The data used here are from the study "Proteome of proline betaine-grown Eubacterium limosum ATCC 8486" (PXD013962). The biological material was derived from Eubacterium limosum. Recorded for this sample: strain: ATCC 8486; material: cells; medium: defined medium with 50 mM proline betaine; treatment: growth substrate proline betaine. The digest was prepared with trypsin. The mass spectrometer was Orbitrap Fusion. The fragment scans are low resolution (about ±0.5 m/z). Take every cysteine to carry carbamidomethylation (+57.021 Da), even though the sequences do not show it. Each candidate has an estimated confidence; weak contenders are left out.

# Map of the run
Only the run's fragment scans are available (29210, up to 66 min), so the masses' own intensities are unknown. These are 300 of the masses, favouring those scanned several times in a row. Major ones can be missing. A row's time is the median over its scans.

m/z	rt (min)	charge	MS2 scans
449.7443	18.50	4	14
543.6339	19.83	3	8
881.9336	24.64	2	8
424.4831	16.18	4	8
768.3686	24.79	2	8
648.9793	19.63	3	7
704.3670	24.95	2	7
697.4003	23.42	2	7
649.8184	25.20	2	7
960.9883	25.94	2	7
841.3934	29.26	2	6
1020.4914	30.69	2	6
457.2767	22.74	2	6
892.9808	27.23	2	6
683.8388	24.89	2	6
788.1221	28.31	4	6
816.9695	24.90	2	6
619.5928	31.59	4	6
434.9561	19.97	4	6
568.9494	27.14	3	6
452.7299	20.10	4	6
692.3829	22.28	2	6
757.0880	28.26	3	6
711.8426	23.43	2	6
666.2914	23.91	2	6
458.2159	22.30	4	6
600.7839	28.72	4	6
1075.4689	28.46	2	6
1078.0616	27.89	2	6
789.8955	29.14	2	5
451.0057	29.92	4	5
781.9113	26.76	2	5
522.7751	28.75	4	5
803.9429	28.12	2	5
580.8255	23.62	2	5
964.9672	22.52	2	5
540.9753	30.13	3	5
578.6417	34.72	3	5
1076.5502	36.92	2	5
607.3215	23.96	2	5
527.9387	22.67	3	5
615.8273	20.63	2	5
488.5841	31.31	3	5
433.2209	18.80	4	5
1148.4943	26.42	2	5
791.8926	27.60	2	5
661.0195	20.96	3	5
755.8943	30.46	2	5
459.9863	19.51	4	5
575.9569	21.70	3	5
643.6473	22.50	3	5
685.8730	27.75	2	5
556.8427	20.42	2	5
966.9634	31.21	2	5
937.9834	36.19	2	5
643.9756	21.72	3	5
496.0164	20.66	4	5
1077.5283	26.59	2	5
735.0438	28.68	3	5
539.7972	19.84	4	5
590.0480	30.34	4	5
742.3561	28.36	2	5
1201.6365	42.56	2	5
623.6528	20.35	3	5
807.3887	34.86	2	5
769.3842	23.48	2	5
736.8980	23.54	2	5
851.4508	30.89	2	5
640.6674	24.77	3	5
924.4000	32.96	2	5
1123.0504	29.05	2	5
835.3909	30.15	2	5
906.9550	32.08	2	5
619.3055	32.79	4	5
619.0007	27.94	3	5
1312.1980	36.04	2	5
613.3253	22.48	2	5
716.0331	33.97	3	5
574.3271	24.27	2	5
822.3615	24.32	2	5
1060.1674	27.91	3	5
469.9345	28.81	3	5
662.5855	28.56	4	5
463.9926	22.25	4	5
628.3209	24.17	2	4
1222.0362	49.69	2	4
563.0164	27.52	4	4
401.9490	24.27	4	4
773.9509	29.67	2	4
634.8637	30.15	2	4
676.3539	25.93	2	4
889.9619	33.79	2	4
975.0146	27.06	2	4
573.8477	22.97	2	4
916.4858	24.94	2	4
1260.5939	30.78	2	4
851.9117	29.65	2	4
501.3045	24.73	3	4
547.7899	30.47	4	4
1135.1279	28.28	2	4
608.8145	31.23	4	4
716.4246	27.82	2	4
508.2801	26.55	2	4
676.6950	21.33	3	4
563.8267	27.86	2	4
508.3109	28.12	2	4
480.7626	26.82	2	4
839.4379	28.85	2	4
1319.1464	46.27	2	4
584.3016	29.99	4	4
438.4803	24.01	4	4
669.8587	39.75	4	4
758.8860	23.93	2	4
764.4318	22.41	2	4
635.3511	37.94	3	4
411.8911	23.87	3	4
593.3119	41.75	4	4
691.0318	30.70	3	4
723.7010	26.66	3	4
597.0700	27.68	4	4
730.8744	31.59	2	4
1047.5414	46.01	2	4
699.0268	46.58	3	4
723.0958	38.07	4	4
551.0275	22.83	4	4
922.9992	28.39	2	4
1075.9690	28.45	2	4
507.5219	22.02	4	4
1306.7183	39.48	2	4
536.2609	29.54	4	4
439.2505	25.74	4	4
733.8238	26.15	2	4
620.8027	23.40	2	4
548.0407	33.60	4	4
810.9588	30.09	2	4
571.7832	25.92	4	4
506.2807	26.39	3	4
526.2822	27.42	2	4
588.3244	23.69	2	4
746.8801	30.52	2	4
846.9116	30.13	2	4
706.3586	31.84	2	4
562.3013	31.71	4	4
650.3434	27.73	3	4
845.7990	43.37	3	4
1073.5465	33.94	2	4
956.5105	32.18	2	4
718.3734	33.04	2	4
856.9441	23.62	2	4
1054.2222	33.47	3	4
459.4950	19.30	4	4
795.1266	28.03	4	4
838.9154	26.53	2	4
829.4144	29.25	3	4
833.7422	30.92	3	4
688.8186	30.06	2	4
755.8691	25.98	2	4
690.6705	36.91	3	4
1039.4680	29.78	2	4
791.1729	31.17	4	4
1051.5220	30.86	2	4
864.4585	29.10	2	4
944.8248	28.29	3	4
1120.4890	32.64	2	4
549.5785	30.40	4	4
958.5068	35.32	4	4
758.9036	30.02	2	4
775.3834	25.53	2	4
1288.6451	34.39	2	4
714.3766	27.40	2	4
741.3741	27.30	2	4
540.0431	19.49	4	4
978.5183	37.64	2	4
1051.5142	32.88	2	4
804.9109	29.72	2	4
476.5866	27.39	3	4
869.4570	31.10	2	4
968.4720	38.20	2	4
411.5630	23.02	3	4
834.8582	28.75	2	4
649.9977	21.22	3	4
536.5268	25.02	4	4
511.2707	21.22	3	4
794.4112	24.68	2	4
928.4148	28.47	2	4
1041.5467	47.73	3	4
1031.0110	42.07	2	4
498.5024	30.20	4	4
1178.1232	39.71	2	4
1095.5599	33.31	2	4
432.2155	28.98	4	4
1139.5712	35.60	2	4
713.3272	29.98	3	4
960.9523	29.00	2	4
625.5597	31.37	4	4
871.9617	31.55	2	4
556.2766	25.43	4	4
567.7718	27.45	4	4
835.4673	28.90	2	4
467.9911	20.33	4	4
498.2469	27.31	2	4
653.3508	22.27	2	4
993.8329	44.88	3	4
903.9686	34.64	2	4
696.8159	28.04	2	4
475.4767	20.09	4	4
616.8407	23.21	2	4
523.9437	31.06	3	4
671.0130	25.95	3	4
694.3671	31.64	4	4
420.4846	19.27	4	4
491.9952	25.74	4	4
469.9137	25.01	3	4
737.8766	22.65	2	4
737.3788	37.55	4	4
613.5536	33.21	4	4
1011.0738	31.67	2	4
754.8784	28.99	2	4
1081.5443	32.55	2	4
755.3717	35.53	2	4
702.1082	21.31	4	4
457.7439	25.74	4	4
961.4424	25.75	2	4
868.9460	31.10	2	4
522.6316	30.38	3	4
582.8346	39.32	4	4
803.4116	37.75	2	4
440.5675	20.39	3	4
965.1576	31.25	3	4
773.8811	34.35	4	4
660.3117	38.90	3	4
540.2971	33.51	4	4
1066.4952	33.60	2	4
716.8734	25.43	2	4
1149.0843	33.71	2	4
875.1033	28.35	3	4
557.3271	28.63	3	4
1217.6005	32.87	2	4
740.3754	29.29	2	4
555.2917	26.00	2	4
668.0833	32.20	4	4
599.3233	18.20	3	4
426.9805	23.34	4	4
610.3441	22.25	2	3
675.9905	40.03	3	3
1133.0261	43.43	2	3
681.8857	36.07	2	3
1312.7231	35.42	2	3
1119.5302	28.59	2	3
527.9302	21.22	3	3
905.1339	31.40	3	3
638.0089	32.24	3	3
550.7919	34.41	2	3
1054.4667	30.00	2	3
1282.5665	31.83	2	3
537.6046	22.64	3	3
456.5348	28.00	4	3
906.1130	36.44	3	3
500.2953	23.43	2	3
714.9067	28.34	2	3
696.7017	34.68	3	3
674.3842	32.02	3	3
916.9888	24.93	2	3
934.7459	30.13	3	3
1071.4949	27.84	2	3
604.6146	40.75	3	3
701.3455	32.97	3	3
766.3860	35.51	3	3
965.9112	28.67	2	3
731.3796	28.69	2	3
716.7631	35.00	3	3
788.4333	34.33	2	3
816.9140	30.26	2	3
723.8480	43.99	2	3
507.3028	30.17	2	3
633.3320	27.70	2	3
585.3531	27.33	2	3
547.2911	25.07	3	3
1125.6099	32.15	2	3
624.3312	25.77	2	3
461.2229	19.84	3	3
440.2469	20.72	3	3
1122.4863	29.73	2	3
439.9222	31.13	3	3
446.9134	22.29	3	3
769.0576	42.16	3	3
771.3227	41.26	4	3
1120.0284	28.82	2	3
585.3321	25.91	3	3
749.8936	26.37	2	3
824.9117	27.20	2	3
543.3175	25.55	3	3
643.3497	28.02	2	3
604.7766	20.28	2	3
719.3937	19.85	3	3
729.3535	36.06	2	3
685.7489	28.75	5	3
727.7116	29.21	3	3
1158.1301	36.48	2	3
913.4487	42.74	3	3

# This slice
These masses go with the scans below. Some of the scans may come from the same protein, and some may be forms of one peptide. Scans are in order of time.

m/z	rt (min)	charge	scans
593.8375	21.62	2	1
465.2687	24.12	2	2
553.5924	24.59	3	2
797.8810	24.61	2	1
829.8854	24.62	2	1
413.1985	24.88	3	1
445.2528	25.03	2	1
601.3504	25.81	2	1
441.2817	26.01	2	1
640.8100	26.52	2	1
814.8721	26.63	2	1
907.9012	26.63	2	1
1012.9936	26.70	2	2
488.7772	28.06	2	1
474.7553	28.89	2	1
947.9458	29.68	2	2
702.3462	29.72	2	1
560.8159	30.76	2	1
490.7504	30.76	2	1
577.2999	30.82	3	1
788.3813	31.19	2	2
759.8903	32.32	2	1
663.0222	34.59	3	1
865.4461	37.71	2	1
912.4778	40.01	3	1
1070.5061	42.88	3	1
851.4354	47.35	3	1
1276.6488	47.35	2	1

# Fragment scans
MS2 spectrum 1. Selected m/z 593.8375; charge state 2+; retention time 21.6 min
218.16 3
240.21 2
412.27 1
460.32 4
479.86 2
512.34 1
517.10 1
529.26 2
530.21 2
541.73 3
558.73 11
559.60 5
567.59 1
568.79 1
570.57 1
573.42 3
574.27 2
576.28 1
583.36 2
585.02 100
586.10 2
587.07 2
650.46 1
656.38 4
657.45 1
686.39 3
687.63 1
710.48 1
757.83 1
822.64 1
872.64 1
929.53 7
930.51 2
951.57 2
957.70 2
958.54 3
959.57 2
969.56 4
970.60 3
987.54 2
Ions assigned: y2 at 218.16; y4 at 460.32; y5 at 573.42; y6 at 686.39; y9 at 929.53; y10(2+) at 529.26; b9 at 969.56; b9-H2O at 951.57; precursor-H2O(2+) at 585.02; y9 iso1 at 930.51; b9 iso1 at 970.60
Suggested sequence: EKGDALILEAK
Probability correct: 99%
Could also be: none in contention

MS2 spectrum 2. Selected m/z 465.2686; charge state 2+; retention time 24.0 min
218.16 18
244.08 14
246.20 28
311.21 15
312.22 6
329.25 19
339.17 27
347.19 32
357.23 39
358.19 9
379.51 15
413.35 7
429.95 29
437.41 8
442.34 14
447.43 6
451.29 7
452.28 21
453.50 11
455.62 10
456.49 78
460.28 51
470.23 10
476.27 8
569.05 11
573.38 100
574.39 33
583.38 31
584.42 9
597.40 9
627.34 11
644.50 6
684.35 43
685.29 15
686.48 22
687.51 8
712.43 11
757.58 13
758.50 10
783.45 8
Compared with scan 1, the neutral mass is about 257.14 Da lighter. Recurring here: that scan's y2, y4, y5 and y6. Moved by the same mass: that scan's b9 to 712.43 (b7 here).
Ions assigned: y2 at 218.16; y3 at 347.19; y4 at 460.28; y5 at 573.38; y6 at 686.48; y7 at 757.58; y7(2+) at 379.51; b3 at 244.08; b4 at 357.23; b5 at 470.23; b6 at 583.38; b7 at 712.43; b8 at 783.45; b4-H2O at 339.17; b5-H2O at 452.28; y3-H2O or a4 at 329.25; precursor-H2O(2+) at 456.49; b4 iso1 at 358.19; y5 iso1 at 574.39; b6 iso1 at 584.42; y6 iso1 at 687.51
Suggested sequence: GDALILEAK
Probability correct: 99%
Could also be: none in contention

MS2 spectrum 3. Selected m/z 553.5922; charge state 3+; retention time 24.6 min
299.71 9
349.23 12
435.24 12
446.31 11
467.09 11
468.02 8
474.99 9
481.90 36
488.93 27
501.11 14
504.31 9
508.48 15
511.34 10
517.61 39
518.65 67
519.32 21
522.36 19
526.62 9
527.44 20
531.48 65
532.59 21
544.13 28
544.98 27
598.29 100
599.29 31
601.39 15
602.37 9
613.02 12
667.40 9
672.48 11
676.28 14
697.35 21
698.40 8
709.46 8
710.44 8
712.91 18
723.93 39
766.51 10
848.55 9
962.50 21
Ions assigned: y4 at 435.24; y5 at 598.29; y5(2+) at 299.71; y6 at 697.35; y6(2+) at 349.23; y13(2+) at 712.91; b8(2+) at 446.31; b9 at 962.50; b9(2+) at 481.90; b10(2+) at 531.48; b11(2+) at 613.02; b10-H2O(2+) at 522.36; y5 iso1 at 599.29; y6 iso1 at 698.40
Suggested sequence: YALHYGADAVYCAGK
Probability correct: 90%
Could also be: none in contention

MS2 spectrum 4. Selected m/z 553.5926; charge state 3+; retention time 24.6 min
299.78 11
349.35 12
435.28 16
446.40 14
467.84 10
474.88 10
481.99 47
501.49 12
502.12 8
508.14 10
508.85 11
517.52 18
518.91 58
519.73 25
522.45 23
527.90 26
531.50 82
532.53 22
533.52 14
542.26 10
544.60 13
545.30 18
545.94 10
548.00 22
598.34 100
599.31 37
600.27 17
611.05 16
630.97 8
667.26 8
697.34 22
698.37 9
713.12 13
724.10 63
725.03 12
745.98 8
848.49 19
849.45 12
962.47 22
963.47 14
Same precursor as scan 3 and at about the same time. Shared peaks include that scan's b9(2+), b10(2+), y4, y5, y5(2+), y6, y6(2+) and y13(2+).
Ions assigned: y4 at 435.28; y5 at 598.34; y5(2+) at 299.78; y6 at 697.34; y6(2+) at 349.35; y13(2+) at 713.12; b8(2+) at 446.40; b9 at 962.47; b9(2+) at 481.99; b10(2+) at 531.50; b10-H2O(2+) at 522.45; precursor-H2O(3+) at 548.00; y5 iso1 at 599.31; y6 iso1 at 698.37; b9 iso1 at 963.47
Suggested sequence: YALHYGADAVYCAGK
Probability correct: 90%
Could also be: none in contention

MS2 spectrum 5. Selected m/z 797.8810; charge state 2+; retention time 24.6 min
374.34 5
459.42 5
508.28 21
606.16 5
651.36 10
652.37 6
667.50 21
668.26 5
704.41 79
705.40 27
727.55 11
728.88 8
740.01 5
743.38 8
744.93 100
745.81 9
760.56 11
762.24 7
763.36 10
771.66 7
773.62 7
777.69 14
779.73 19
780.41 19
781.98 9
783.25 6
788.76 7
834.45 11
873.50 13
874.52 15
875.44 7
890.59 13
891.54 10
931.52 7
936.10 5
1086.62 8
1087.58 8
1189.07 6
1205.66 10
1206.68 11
Ions assigned: no assignments
Suggested sequence: no confident match

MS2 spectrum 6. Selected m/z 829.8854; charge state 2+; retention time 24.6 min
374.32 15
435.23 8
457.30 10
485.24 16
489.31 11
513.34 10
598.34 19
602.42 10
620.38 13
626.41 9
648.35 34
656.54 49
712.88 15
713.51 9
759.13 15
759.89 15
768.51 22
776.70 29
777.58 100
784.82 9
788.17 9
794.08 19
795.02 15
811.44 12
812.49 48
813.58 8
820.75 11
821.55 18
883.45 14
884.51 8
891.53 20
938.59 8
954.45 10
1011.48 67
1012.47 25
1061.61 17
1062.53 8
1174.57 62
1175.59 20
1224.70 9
The same neutral mass as scan 4, in a different charge state and at about the same time. Recurring here: scan 4's y4, y5 and y13(2+).
Ions assigned: y4 at 435.23; y5 at 598.34; y7 at 768.51; y8 at 883.45; y9 at 954.45; y10 at 1011.48; y11 at 1174.57; y12(2+) at 656.54; y13(2+) at 712.88; b4 at 485.24; b5 at 648.35; b8 at 891.53; b10 at 1061.61; b11 at 1224.70; a4 at 457.30; a5 at 620.38; precursor-H2O(2+) at 820.75; y8 iso1 at 884.51; y10 iso1 at 1012.47; b10 iso1 at 1062.53; y11 iso1 at 1175.59
Suggested sequence: YALHYGADAVYCAGK
Probability correct: 99%
Could also be: none in contention

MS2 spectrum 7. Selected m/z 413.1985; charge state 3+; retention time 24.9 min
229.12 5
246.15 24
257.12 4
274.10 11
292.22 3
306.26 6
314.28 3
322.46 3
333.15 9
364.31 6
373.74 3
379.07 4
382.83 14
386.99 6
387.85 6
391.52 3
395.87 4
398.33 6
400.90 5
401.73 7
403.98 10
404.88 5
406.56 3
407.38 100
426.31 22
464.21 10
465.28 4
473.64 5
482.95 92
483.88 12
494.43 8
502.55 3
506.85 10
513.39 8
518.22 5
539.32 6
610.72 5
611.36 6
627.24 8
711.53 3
Ions assigned: y3 at 333.15; y4 at 464.21; y5 at 627.24; y5(2+) at 314.28; y6(2+) at 382.83; y7(2+) at 426.31; y8(2+) at 482.95; y9(2+) at 539.32; b2 at 274.10; b5 at 611.36; a2 at 246.15; precursor-H2O(3+) at 407.38; y4 iso1 at 465.28
Suggested sequence: CLLSHYMTGR
Probability correct: 99%
Could also be: none in contention

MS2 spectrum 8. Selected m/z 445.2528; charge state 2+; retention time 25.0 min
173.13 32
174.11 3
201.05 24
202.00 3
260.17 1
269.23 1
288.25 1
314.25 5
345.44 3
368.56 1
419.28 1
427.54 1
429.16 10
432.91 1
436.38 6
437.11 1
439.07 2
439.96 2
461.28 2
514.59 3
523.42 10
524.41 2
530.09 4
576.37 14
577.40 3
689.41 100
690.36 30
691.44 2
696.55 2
Ions assigned: y5 at 576.37; y6 at 689.41; y6(2+) at 345.44; b2 at 201.05; b3 at 314.25; b4 at 429.16; a2 at 173.13; precursor-H2O(2+) at 436.38; y5 iso1 at 577.40; y6 iso1 at 690.36
Suggested sequence: SILDSINK
Probability correct: 85%
Could also be: AEIDSVKK 5%
The fragments do not clearly separate these candidates.

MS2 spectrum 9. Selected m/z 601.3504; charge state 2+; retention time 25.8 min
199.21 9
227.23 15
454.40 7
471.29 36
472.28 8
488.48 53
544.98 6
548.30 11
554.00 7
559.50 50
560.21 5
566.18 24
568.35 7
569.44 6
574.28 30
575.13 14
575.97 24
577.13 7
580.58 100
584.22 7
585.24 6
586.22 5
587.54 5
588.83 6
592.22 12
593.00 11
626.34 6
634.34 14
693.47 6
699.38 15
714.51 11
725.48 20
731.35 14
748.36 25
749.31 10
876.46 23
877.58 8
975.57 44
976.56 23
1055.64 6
Ions assigned: y4 at 471.29; y5 at 634.34; y6 at 748.36; y7 at 876.46; y8 at 975.57; y8(2+) at 488.48; y9(2+) at 544.98; b2 at 227.23; b4 at 454.40; b5 at 568.35; b9 at 1055.64; a2 at 199.21; b6 or y6-NH3 at 731.35; precursor-H2O(2+) at 592.22; y4 iso1 at 472.28; y6 iso1 at 749.31; y7 iso1 at 877.58; y8 iso1 at 976.56
Suggested sequence: LIVQNYPNLK
Probability correct: 99%
Could also be: none in contention

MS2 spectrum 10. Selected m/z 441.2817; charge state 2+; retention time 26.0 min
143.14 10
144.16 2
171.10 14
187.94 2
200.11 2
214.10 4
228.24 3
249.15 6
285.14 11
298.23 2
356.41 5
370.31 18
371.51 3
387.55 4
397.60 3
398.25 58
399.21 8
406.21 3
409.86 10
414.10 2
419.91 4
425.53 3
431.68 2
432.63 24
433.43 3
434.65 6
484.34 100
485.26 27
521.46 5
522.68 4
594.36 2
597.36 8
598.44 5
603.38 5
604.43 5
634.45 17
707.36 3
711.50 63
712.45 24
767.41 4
Ions assigned: y4 at 484.34; y5 at 597.36; y6 at 711.50; y6(2+) at 356.41; b2 at 171.10; b3 at 285.14; b4 at 398.25; b6 at 594.36; b7 at 707.36; a2 at 143.14; y3-NH3 or a4 at 370.31; b4 iso1 at 399.21; y4 iso1 at 485.26; y6 iso1 at 712.45
Suggested sequence: AVNIPVIR
Probability correct: 99%
Could also be: none in contention

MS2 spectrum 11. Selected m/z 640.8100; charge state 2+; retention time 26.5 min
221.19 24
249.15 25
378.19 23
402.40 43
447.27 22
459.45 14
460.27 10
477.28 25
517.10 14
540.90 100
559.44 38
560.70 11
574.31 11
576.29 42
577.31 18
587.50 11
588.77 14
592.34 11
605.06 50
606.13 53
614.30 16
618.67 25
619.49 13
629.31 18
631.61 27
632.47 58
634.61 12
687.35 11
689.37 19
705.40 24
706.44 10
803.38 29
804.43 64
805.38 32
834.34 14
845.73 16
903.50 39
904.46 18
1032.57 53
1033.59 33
Ions assigned: y4 at 447.27; y5 at 576.29; y6 at 689.37; y7 at 804.43; y8 at 903.50; y9 at 1032.57; b2 at 249.15; b3 at 378.19; b4 at 477.28; b5 at 592.34; b6 at 705.40; b7 at 834.34; b5-H2O at 574.31; b6-H2O at 687.35; a2 at 221.19; y5 iso1 at 577.31; b6 iso1 at 706.44; y7 iso1 at 805.38; y8 iso1 at 904.46; y9 iso1 at 1033.59
Suggested sequence: TFEVDIENSAR
Probability correct: 99%
Could also be: none in contention

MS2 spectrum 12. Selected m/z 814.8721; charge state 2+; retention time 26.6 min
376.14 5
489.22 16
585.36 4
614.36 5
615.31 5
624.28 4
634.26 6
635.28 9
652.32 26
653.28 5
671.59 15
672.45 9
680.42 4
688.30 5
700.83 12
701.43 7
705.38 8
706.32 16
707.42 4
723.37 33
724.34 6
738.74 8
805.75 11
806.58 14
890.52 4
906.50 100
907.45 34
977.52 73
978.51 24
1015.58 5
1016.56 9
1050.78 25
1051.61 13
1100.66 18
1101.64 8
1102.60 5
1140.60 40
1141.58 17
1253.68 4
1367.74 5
Ions assigned: y6 at 680.42; y8 at 906.50; y9 at 977.52; y10 at 1140.60; y11 at 1253.68; y12 at 1367.74; b3 at 376.14; b4 at 489.22; b5 at 652.32; b6 at 723.37; b5-H2O at 634.26; b5-NH3 at 635.28; b6-H2O at 705.38; b6-NH3 at 706.32; a5 at 624.28; precursor-H2O(2+) at 805.75; b5 iso1 at 653.28; b6-NH3 iso1 at 707.42; b6 iso1 at 724.34; y8 iso1 at 907.45; y9 iso1 at 978.51; y10 iso1 at 1141.58
Suggested sequence: CTNLYAPEYDGGIR
Probability correct: 90%
Could also be: none in contention

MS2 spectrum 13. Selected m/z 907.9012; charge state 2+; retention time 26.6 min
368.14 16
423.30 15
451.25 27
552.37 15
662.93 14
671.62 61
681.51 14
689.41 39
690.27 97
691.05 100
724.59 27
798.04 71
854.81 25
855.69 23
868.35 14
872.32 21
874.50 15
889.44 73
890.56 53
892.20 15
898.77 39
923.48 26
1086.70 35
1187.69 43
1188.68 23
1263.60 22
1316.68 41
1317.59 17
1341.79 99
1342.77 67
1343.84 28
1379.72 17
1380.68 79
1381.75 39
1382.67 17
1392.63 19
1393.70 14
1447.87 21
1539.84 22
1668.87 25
Ions assigned: y3 at 423.30; y4 at 552.37; y5 at 681.51; y7 at 923.48; y8 at 1086.70; y9 at 1187.69; y10 at 1316.68; y11 at 1447.87; y11(2+) at 724.59; y12(2+) at 798.04; b3 at 368.14; b10 at 1263.60; b11 at 1392.63; b12 at 1539.84; b13 at 1668.87; b7-H2O at 874.50; precursor-H2O(2+) at 898.77; y9 iso1 at 1188.68; y10 iso1 at 1317.59; b11 iso1 at 1393.70
Suggested sequence: GYFMETYNKEEFEK
Probability correct: 99%
Could also be: none in contention

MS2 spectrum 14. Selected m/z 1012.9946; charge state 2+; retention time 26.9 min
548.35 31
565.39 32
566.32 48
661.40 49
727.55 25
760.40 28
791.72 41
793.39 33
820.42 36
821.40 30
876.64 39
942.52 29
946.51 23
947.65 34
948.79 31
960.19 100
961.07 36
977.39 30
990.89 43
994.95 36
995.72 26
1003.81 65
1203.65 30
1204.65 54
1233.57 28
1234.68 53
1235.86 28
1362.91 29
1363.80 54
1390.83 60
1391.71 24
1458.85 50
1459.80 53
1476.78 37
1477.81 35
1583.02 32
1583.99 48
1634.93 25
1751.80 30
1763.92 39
Ions assigned: y5 at 548.35; y6 at 661.40; y9 at 946.51; y11 at 1203.65; b8 at 820.42; b12 at 1233.57; b13 at 1362.91; precursor-NH3(2+) at 1003.81
Suggested sequence: KGSPTYGEWAGVELSAENK selected as M+2
Probability correct: 85%
Could also be: none in contention

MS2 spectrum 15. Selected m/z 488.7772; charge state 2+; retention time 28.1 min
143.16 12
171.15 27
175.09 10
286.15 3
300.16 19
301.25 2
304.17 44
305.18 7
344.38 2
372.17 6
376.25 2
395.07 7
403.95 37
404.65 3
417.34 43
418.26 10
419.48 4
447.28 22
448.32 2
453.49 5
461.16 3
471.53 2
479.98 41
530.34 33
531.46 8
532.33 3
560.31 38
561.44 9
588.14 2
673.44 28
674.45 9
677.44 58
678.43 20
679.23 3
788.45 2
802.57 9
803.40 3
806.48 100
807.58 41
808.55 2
Ions assigned: y1 at 175.09; y2 at 304.17; y3 at 417.34; y4 at 530.34; y5 at 677.44; y6 at 806.48; y6(2+) at 403.95; y7(2+) at 453.49; b2 at 171.15; b3 at 300.16; b4 at 447.28; b5 at 560.31; b6 at 673.44; b7 at 802.57; y2-H2O at 286.15; y6-H2O at 788.45; a2 at 143.16; precursor-H2O(2+) at 479.98; y3 iso1 at 418.26; b4 iso1 at 448.32; y4 iso1 at 531.46; b5 iso1 at 561.44; b6 iso1 at 674.45; y5 iso1 at 678.43; b7 iso1 at 803.40; y6 iso1 at 807.58
Suggested sequence: AVEFILER
Probability correct: 99%
Could also be: none in contention

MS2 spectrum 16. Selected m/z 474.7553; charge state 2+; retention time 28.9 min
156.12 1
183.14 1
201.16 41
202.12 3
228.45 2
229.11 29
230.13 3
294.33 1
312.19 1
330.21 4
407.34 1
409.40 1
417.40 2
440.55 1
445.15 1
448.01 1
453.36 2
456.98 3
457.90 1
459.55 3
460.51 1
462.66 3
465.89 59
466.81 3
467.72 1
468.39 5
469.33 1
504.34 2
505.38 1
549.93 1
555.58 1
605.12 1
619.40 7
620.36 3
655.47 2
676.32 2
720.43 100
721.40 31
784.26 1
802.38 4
Ions assigned: y4 at 504.34; y5 at 619.40; y6 at 720.43; b2 at 229.11; b3 at 330.21; b7 at 802.38; a2 at 201.16; precursor-H2O(2+) at 465.89; y5 iso1 at 620.36; y6 iso1 at 721.40
Suggested sequence: DITDPIFK
Probability correct: 99%
Could also be: none in contention

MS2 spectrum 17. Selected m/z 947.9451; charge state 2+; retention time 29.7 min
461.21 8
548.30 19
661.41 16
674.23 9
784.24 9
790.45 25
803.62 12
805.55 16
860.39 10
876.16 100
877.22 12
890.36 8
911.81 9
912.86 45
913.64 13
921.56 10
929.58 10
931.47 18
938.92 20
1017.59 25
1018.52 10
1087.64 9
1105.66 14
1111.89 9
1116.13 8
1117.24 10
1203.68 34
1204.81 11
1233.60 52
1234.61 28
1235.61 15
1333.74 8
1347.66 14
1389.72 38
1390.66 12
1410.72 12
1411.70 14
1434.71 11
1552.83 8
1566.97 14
Ions assigned: y4 at 461.21; y5 at 548.30; y6 at 661.41; y7 at 790.45; y10 at 1017.59; y11 at 1203.68; y13 at 1389.72; y14 at 1552.83; y16(2+) at 876.16; b11 at 1105.66; b12 at 1234.61; b13 at 1347.66; b14 at 1434.71; y9-NH3 at 929.58; b7-H2O at 674.23; b8-H2O at 860.39; b9-H2O at 931.47; b11-H2O at 1087.64; precursor-H2O(2+) at 938.92; y10 iso1 at 1018.52; y11 iso1 at 1204.81; b12 iso1 at 1235.61; y13 iso1 at 1390.66
Suggested sequence: GSPTYGEWAGVELSAENK
Probability correct: 99%
Could also be: none in contention

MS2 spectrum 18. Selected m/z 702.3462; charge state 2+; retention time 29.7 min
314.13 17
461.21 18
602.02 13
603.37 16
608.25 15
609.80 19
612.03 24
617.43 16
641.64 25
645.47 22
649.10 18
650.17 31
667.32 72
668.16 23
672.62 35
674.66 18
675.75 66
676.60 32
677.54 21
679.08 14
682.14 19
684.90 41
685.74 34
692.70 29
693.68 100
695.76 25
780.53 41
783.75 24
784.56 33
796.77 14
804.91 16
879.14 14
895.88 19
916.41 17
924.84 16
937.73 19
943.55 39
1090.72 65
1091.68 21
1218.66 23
Ions assigned: y5 at 617.43; y6 at 780.53; y7 at 943.55; y8 at 1090.72; y9 at 1218.66; y9(2+) at 609.80; y10(2+) at 645.47; b3 at 314.13; b4 at 461.21; b7 at 916.41; precursor-H2O(2+) at 693.68; y8 iso1 at 1091.68
Suggested sequence: NAQFYYEVLEK
Probability correct: 99%
Could also be: none in contention

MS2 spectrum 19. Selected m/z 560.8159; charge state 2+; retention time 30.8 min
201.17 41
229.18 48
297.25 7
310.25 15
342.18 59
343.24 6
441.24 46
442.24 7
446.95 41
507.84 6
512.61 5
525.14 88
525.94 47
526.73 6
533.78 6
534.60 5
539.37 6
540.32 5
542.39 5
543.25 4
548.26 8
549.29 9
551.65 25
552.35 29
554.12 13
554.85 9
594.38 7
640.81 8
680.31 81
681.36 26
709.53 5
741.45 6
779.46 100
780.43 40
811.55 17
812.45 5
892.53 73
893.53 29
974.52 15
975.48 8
Ions assigned: y2 at 310.25; y5 at 680.31; y6 at 779.46; y7 at 892.53; y7(2+) at 446.95; b2 at 229.18; b3 at 342.18; b4 at 441.24; b7 at 811.55; b8 at 974.52; a2 at 201.17; precursor-H2O(2+) at 551.65; b4 iso1 at 442.24; y6 iso1 at 780.43; b7 iso1 at 812.45; y7 iso1 at 893.53; b8 iso1 at 975.48
Suggested sequence: DLLVQEIYK
Probability correct: 99%
Could also be: none in contention

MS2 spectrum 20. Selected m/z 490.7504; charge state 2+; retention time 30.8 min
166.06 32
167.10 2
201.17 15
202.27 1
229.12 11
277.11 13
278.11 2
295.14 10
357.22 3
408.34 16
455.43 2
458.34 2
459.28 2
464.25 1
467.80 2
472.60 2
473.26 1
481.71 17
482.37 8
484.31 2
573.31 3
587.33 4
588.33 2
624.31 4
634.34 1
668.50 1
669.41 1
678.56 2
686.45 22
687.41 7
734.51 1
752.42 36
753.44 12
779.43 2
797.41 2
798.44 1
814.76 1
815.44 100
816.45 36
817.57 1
Ions assigned: y1 at 166.06; y2 at 295.14; y5 at 624.31; y6 at 752.42; b2 at 229.12; b3 at 357.22; b5 at 573.31; b6 at 686.45; b7 at 815.44; y2-H2O at 277.11; a2 at 201.17; y3 or b7(2+) at 408.34; precursor-H2O(2+) at 481.71; b6 iso1 at 687.41; y6 iso1 at 753.44; b7 iso1 at 816.45
Suggested sequence: DIKDTLEF
Probability correct: 99%
Could also be: none in contention

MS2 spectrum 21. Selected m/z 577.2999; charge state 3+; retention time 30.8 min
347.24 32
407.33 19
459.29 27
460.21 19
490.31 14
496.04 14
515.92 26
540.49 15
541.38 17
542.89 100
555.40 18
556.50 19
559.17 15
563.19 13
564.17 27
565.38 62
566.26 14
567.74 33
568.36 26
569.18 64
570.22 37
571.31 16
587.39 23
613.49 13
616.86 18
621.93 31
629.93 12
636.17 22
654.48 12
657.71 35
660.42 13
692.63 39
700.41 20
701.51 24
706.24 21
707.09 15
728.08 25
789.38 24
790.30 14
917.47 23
Ions assigned: y3 at 347.24; y6 at 660.42; y7 at 789.38; y8 at 917.47; y8(2+) at 459.29; y9(2+) at 515.92; y11(2+) at 621.93; y12(2+) at 657.71; b6 at 587.39; b7 at 700.41; b8(2+) at 407.33; b12(2+) at 636.17; b13(2+) at 692.63; b14(2+) at 728.08; y7 iso1 at 790.30
Suggested sequence: EASEAVLLQEEALAEK
Probability correct: 99%
Could also be: none in contention

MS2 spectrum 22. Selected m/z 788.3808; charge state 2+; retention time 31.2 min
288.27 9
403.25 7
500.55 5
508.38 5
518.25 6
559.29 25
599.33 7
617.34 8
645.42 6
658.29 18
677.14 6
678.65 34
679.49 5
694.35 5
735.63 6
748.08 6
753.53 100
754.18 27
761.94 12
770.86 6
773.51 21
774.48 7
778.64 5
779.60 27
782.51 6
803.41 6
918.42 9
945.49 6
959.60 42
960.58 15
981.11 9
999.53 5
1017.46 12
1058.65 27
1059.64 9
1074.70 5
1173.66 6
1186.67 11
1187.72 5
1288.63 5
Ions assigned: y2 at 288.27; y3 at 403.25; y5 at 559.29; y7 at 773.51; y8 at 959.60; y9 at 1058.65; y11 at 1186.67; b5 at 518.25; b6 at 617.34; b7 at 803.41; b8 at 918.42; b9 at 1017.46; b10 at 1074.70; b11 at 1173.66; b12 at 1288.63; b6-H2O at 599.33; b9-H2O at 999.53; y6 or y12(2+) at 658.29; precursor-H2O(2+) at 779.60; y7 iso1 at 774.48; y8 iso1 at 960.58; y9 iso1 at 1059.64; y11 iso1 at 1187.72
Suggested sequence: CTQGAVWDVGVDLR
Probability correct: 99%
Could also be: none in contention

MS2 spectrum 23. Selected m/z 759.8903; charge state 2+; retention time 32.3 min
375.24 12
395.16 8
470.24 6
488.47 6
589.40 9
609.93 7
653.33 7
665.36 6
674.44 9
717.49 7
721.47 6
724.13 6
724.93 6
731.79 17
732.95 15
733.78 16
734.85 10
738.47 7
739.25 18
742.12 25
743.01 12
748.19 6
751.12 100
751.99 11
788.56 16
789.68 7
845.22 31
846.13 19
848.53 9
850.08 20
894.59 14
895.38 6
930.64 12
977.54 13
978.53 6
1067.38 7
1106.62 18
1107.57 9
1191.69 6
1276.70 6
Ions assigned: y3 at 375.24; y4 at 488.47; y5 at 589.40; y6 at 717.49; y7 at 848.53; y8 at 977.54; y9 at 1106.62; y11 at 1276.70; b4-H2O at 395.16; b6-H2O at 653.33; precursor-H2O(2+) at 751.12; y8 iso1 at 978.53; y9 iso1 at 1107.57
Suggested sequence: ELGLEEMQTIVEK
Probability correct: 99%
Could also be: none in contention

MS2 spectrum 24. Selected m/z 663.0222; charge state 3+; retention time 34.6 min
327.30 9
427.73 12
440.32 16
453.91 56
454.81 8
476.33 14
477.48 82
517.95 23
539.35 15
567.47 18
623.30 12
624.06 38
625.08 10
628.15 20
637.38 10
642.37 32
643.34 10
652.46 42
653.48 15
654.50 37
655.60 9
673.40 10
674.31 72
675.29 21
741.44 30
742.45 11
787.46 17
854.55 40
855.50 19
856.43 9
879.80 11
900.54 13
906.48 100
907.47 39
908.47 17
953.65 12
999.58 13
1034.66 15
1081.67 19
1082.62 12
Ions assigned: y4 at 476.33; y5 at 623.30; y8 at 906.48; y8(2+) at 453.91; y9 at 1034.66; y9(2+) at 517.95; y10(2+) at 567.47; y11(2+) at 624.06; y12(2+) at 673.40; y16(2+) at 879.80; b6 at 642.37; b7 at 741.44; b8 at 854.55; b9 at 953.65; b9(2+) at 477.48; b10 at 1081.67; b6 iso1 at 643.34; b7 iso1 at 742.45; b8 iso1 at 855.50; y8 iso1 at 907.47; b10 iso1 at 1082.62
Suggested sequence: TQIEGLVIVQPSVFGDER
Probability correct: 90%
Could also be: none in contention

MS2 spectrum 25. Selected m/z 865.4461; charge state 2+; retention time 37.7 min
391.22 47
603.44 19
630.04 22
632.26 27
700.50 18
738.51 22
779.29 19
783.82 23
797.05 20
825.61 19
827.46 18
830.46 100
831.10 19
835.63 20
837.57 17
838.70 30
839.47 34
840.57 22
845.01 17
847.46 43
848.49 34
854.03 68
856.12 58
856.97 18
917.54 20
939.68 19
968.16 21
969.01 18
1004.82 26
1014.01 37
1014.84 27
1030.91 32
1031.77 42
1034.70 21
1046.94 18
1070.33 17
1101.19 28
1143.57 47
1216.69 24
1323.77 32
Ions assigned: y8 at 917.54; y10 at 1143.57; b7 at 700.50; b10 at 1070.33; precursor-H2O(2+) at 856.12
Suggested sequence: EASEAVLLQEEALAEK
Probability correct: 90%
Could also be: none in contention

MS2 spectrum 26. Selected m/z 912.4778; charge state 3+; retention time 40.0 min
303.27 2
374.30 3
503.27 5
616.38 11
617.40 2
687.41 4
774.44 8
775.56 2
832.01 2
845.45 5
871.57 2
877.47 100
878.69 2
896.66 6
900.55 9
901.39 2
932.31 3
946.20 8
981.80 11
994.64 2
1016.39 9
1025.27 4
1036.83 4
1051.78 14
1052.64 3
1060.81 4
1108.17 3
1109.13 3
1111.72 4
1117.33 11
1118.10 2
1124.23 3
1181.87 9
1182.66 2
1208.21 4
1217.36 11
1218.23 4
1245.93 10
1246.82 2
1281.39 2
Ions assigned: y3 at 303.27; y4 at 374.30; y5 at 503.27; y6 at 616.38; y7 at 687.41; y8 at 774.44; y9 at 845.45; y23(2+) at 1111.72; b18(2+) at 896.66; b19(2+) at 946.20; b20(2+) at 981.80; b21(2+) at 1025.27; b22(2+) at 1060.81; b23(2+) at 1117.33; b24(2+) at 1181.87; b25(2+) at 1217.36; b26(2+) at 1245.93; b27(2+) at 1281.39; b22-H2O(2+) at 1051.78; b23-H2O(2+) at 1108.17; b25-H2O(2+) at 1208.21; y6 iso1 at 617.40; y8 iso1 at 775.56
Suggested sequence: IADTLGLTALVEAHDAAEVASALEAGAR
Probability correct: 90%
Could also be: none in contention

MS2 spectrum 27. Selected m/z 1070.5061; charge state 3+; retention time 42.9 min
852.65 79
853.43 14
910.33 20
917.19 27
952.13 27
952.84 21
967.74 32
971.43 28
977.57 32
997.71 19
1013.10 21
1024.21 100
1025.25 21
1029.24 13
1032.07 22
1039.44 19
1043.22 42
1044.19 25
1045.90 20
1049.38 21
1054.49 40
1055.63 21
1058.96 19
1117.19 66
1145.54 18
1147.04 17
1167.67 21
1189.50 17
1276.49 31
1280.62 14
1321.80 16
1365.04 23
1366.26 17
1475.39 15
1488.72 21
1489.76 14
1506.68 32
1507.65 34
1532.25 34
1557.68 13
Ions assigned: y8 at 910.33; y9 at 997.71; y10 at 1054.49; y11 at 1167.67; y15(2+) at 852.65; y16(2+) at 917.19; y17(2+) at 967.74; y18(2+) at 1024.21; y20(2+) at 1117.19; b10 at 977.57; b13 at 1276.49; b15 at 1506.68; b29(2+) at 1532.25; y25-H2O(2+) at 1321.80; b12-H2O at 1145.54; b15-H2O at 1488.72; b19-H2O(2+) at 1013.10; y10 iso1 at 1055.63; b15-H2O iso1 at 1489.76; b15 iso1 at 1507.65
Suggested sequence: DYEAAGADAISVLTEPEYFLGSDDYLSAVK
Probability correct: 90%
Could also be: none in contention

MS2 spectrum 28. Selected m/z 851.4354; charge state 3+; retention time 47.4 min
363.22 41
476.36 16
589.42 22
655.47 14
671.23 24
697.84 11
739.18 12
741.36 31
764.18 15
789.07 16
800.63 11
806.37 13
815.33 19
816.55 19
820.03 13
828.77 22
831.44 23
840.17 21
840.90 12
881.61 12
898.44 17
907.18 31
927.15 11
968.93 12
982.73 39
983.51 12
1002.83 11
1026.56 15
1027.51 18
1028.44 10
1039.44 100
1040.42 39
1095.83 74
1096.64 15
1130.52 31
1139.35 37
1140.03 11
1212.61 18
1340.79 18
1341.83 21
Ions assigned: y3 at 363.22; y4 at 476.36; y5 at 589.42; y7 at 831.44; y10 at 1130.52; y12 at 1340.79; y12(2+) at 671.23; y13(2+) at 764.18; y14(2+) at 828.77; b6 at 741.36; b9 at 1026.56; b10 at 1212.61; b11(2+) at 655.47; b17(2+) at 982.73; b18(2+) at 1039.44; b19(2+) at 1095.83; b20(2+) at 1139.35
Suggested sequence: WNDPDIGVEWPIEGLELLLSEK
Probability correct: 90%
Could also be: none in contention

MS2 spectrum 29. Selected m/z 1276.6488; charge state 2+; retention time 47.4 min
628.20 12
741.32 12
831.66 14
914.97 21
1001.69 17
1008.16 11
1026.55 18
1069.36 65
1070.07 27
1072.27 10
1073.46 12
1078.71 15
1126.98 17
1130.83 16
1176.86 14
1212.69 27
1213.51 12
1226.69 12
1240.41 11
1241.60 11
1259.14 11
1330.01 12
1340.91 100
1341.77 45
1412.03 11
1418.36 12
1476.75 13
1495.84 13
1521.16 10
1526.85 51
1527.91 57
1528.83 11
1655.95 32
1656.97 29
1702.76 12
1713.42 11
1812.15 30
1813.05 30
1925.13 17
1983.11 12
Same neutral mass as scan 28, in a different charge state and at about the same time. Recurring here: that scan's b6, b9, b10, y7, y10 and y12.
Ions assigned: y7 at 831.66; y9 at 1001.69; y10 at 1130.83; y12 at 1340.91; y13 at 1526.85; y14 at 1655.95; y16 at 1812.15; y17 at 1925.13; y19(2+) at 1069.36; y20(2+) at 1126.98; b6 at 741.32; b9 at 1026.55; b10 at 1212.69; b10 iso1 at 1213.51; y12 iso1 at 1341.77; y13 iso1 at 1527.91; y14 iso1 at 1656.97; y16 iso1 at 1813.05
Suggested sequence: WNDPDIGVEWPIEGLELLLSEK
Probability correct: 90%
Could also be: none in contention

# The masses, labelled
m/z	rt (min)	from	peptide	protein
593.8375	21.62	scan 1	EKGDALILEAK	V/A-type H+-transporting ATPase subunit G/H (A0AAC9QX55)
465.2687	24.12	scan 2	GDALILEAK	V/A-type H+-transporting ATPase subunit G/H (A0AAC9QX55)
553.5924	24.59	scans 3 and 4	YALHYGADAVYCAGK	Peptidase U32 (A0AAC9W2W2)
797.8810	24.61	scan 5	unlabelled	-
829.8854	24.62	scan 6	YALHYGADAVYCAGK	Peptidase U32 (A0AAC9W2W2)
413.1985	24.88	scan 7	CLLSHYMTGR	Peptidase U32 (A0AAC9W2W2)
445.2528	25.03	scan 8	SILDSINK	V/A-type H+-transporting ATPase subunit G/H (A0AAC9QX55)
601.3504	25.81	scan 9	LIVQNYPNLK	HTH tetR-type domain-containing protein (A0AAC9QXY5)
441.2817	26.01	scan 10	AVNIPVIR	trpC
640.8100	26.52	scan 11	TFEVDIENSAR	trpC
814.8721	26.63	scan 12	CTNLYAPEYDGGIR	dTDP-4-dehydrorhamnose 3,5-epimerase (A0AAC9QTB6)
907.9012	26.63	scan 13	GYFMETYNKEEFEK	dTDP-4-dehydrorhamnose 3,5-epimerase (A0AAC9QTB6)
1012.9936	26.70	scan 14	KGSPTYGEWAGVELSAENK selected as M+2	dTDP-4-dehydrorhamnose 3,5-epimerase (A0AAC9QTB6)
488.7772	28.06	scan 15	AVEFILER	V/A-type H+-transporting ATPase subunit G/H (A0AAC9QX55)
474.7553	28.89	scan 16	DITDPIFK	HTH tetR-type domain-containing protein (A0AAC9QXY5)
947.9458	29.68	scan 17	GSPTYGEWAGVELSAENK	dTDP-4-dehydrorhamnose 3,5-epimerase (A0AAC9QTB6)
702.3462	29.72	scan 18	NAQFYYEVLEK	HTH tetR-type domain-containing protein (A0AAC9QXY5)
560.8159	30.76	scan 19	DLLVQEIYK	HTH tetR-type domain-containing protein (A0AAC9QXY5)
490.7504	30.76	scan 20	DIKDTLEF	dTDP-4-dehydrorhamnose 3,5-epimerase (A0AAC9QTB6)
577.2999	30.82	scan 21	EASEAVLLQEEALAEK	V/A-type H+-transporting ATPase subunit G/H (A0AAC9QX55)
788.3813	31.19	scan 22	CTQGAVWDVGVDLR	dTDP-4-dehydrorhamnose 3,5-epimerase (A0AAC9QTB6)
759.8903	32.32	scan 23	ELGLEEMQTIVEK	Peptidase U32 (A0AAC9W2W2)
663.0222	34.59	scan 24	TQIEGLVIVQPSVFGDER	dTDP-4-dehydrorhamnose 3,5-epimerase (A0AAC9QTB6)
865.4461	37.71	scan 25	EASEAVLLQEEALAEK	V/A-type H+-transporting ATPase subunit G/H (A0AAC9QX55)
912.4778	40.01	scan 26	IADTLGLTALVEAHDAAEVASALEAGAR	trpC
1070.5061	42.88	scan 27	DYEAAGADAISVLTEPEYFLGSDDYLSAVK	trpC
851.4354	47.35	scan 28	WNDPDIGVEWPIEGLELLLSEK	dTDP-4-dehydrorhamnose 3,5-epimerase (A0AAC9QTB6)
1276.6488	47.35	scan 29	WNDPDIGVEWPIEGLELLLSEK	dTDP-4-dehydrorhamnose 3,5-epimerase (A0AAC9QTB6)

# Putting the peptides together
- Scans 1, 2, 8, 15, 21 and 25: 5 peptides of V/A-type H+-transporting ATPase subunit G/H (B2M23_17640, A0AAC9QX55). These scans cover residues 2-9, 38-64 and 91-98 of its 102 residues.
- Scans 3, 4, 6, 7 and 23: 3 peptides of Peptidase U32 (B2M23_07775, A0AAC9W2W2). These scans cover residues 19-33, 144-156 and 179-188 of its 411 residues.
- Scans 9, 16, 18 and 19: 4 peptides of HTH tetR-type domain-containing protein (B2M23_20625, A0AAC9QXY5). These scans cover residues 53-61, 70-79, 103-113 and 122-129 of its 216 residues.
- Scans 10, 11, 26 and 27: 4 peptides of Indole-3-glycerol phosphate synthase (trpC, A0AAC9W412). These scans cover residues 78-107, 109-116, 155-182 and 193-203 of its 261 residues.
- Scans 12, 13, 14, 17, 20, 22, 24, 28 and 29: 8 peptides of dTDP-4-dehydrorhamnose 3,5-epimerase (B2M23_07225, A0AAC9QTB6). These scans cover residues 9-40, 77-109, 135-170 and 179-186 of its 186 residues.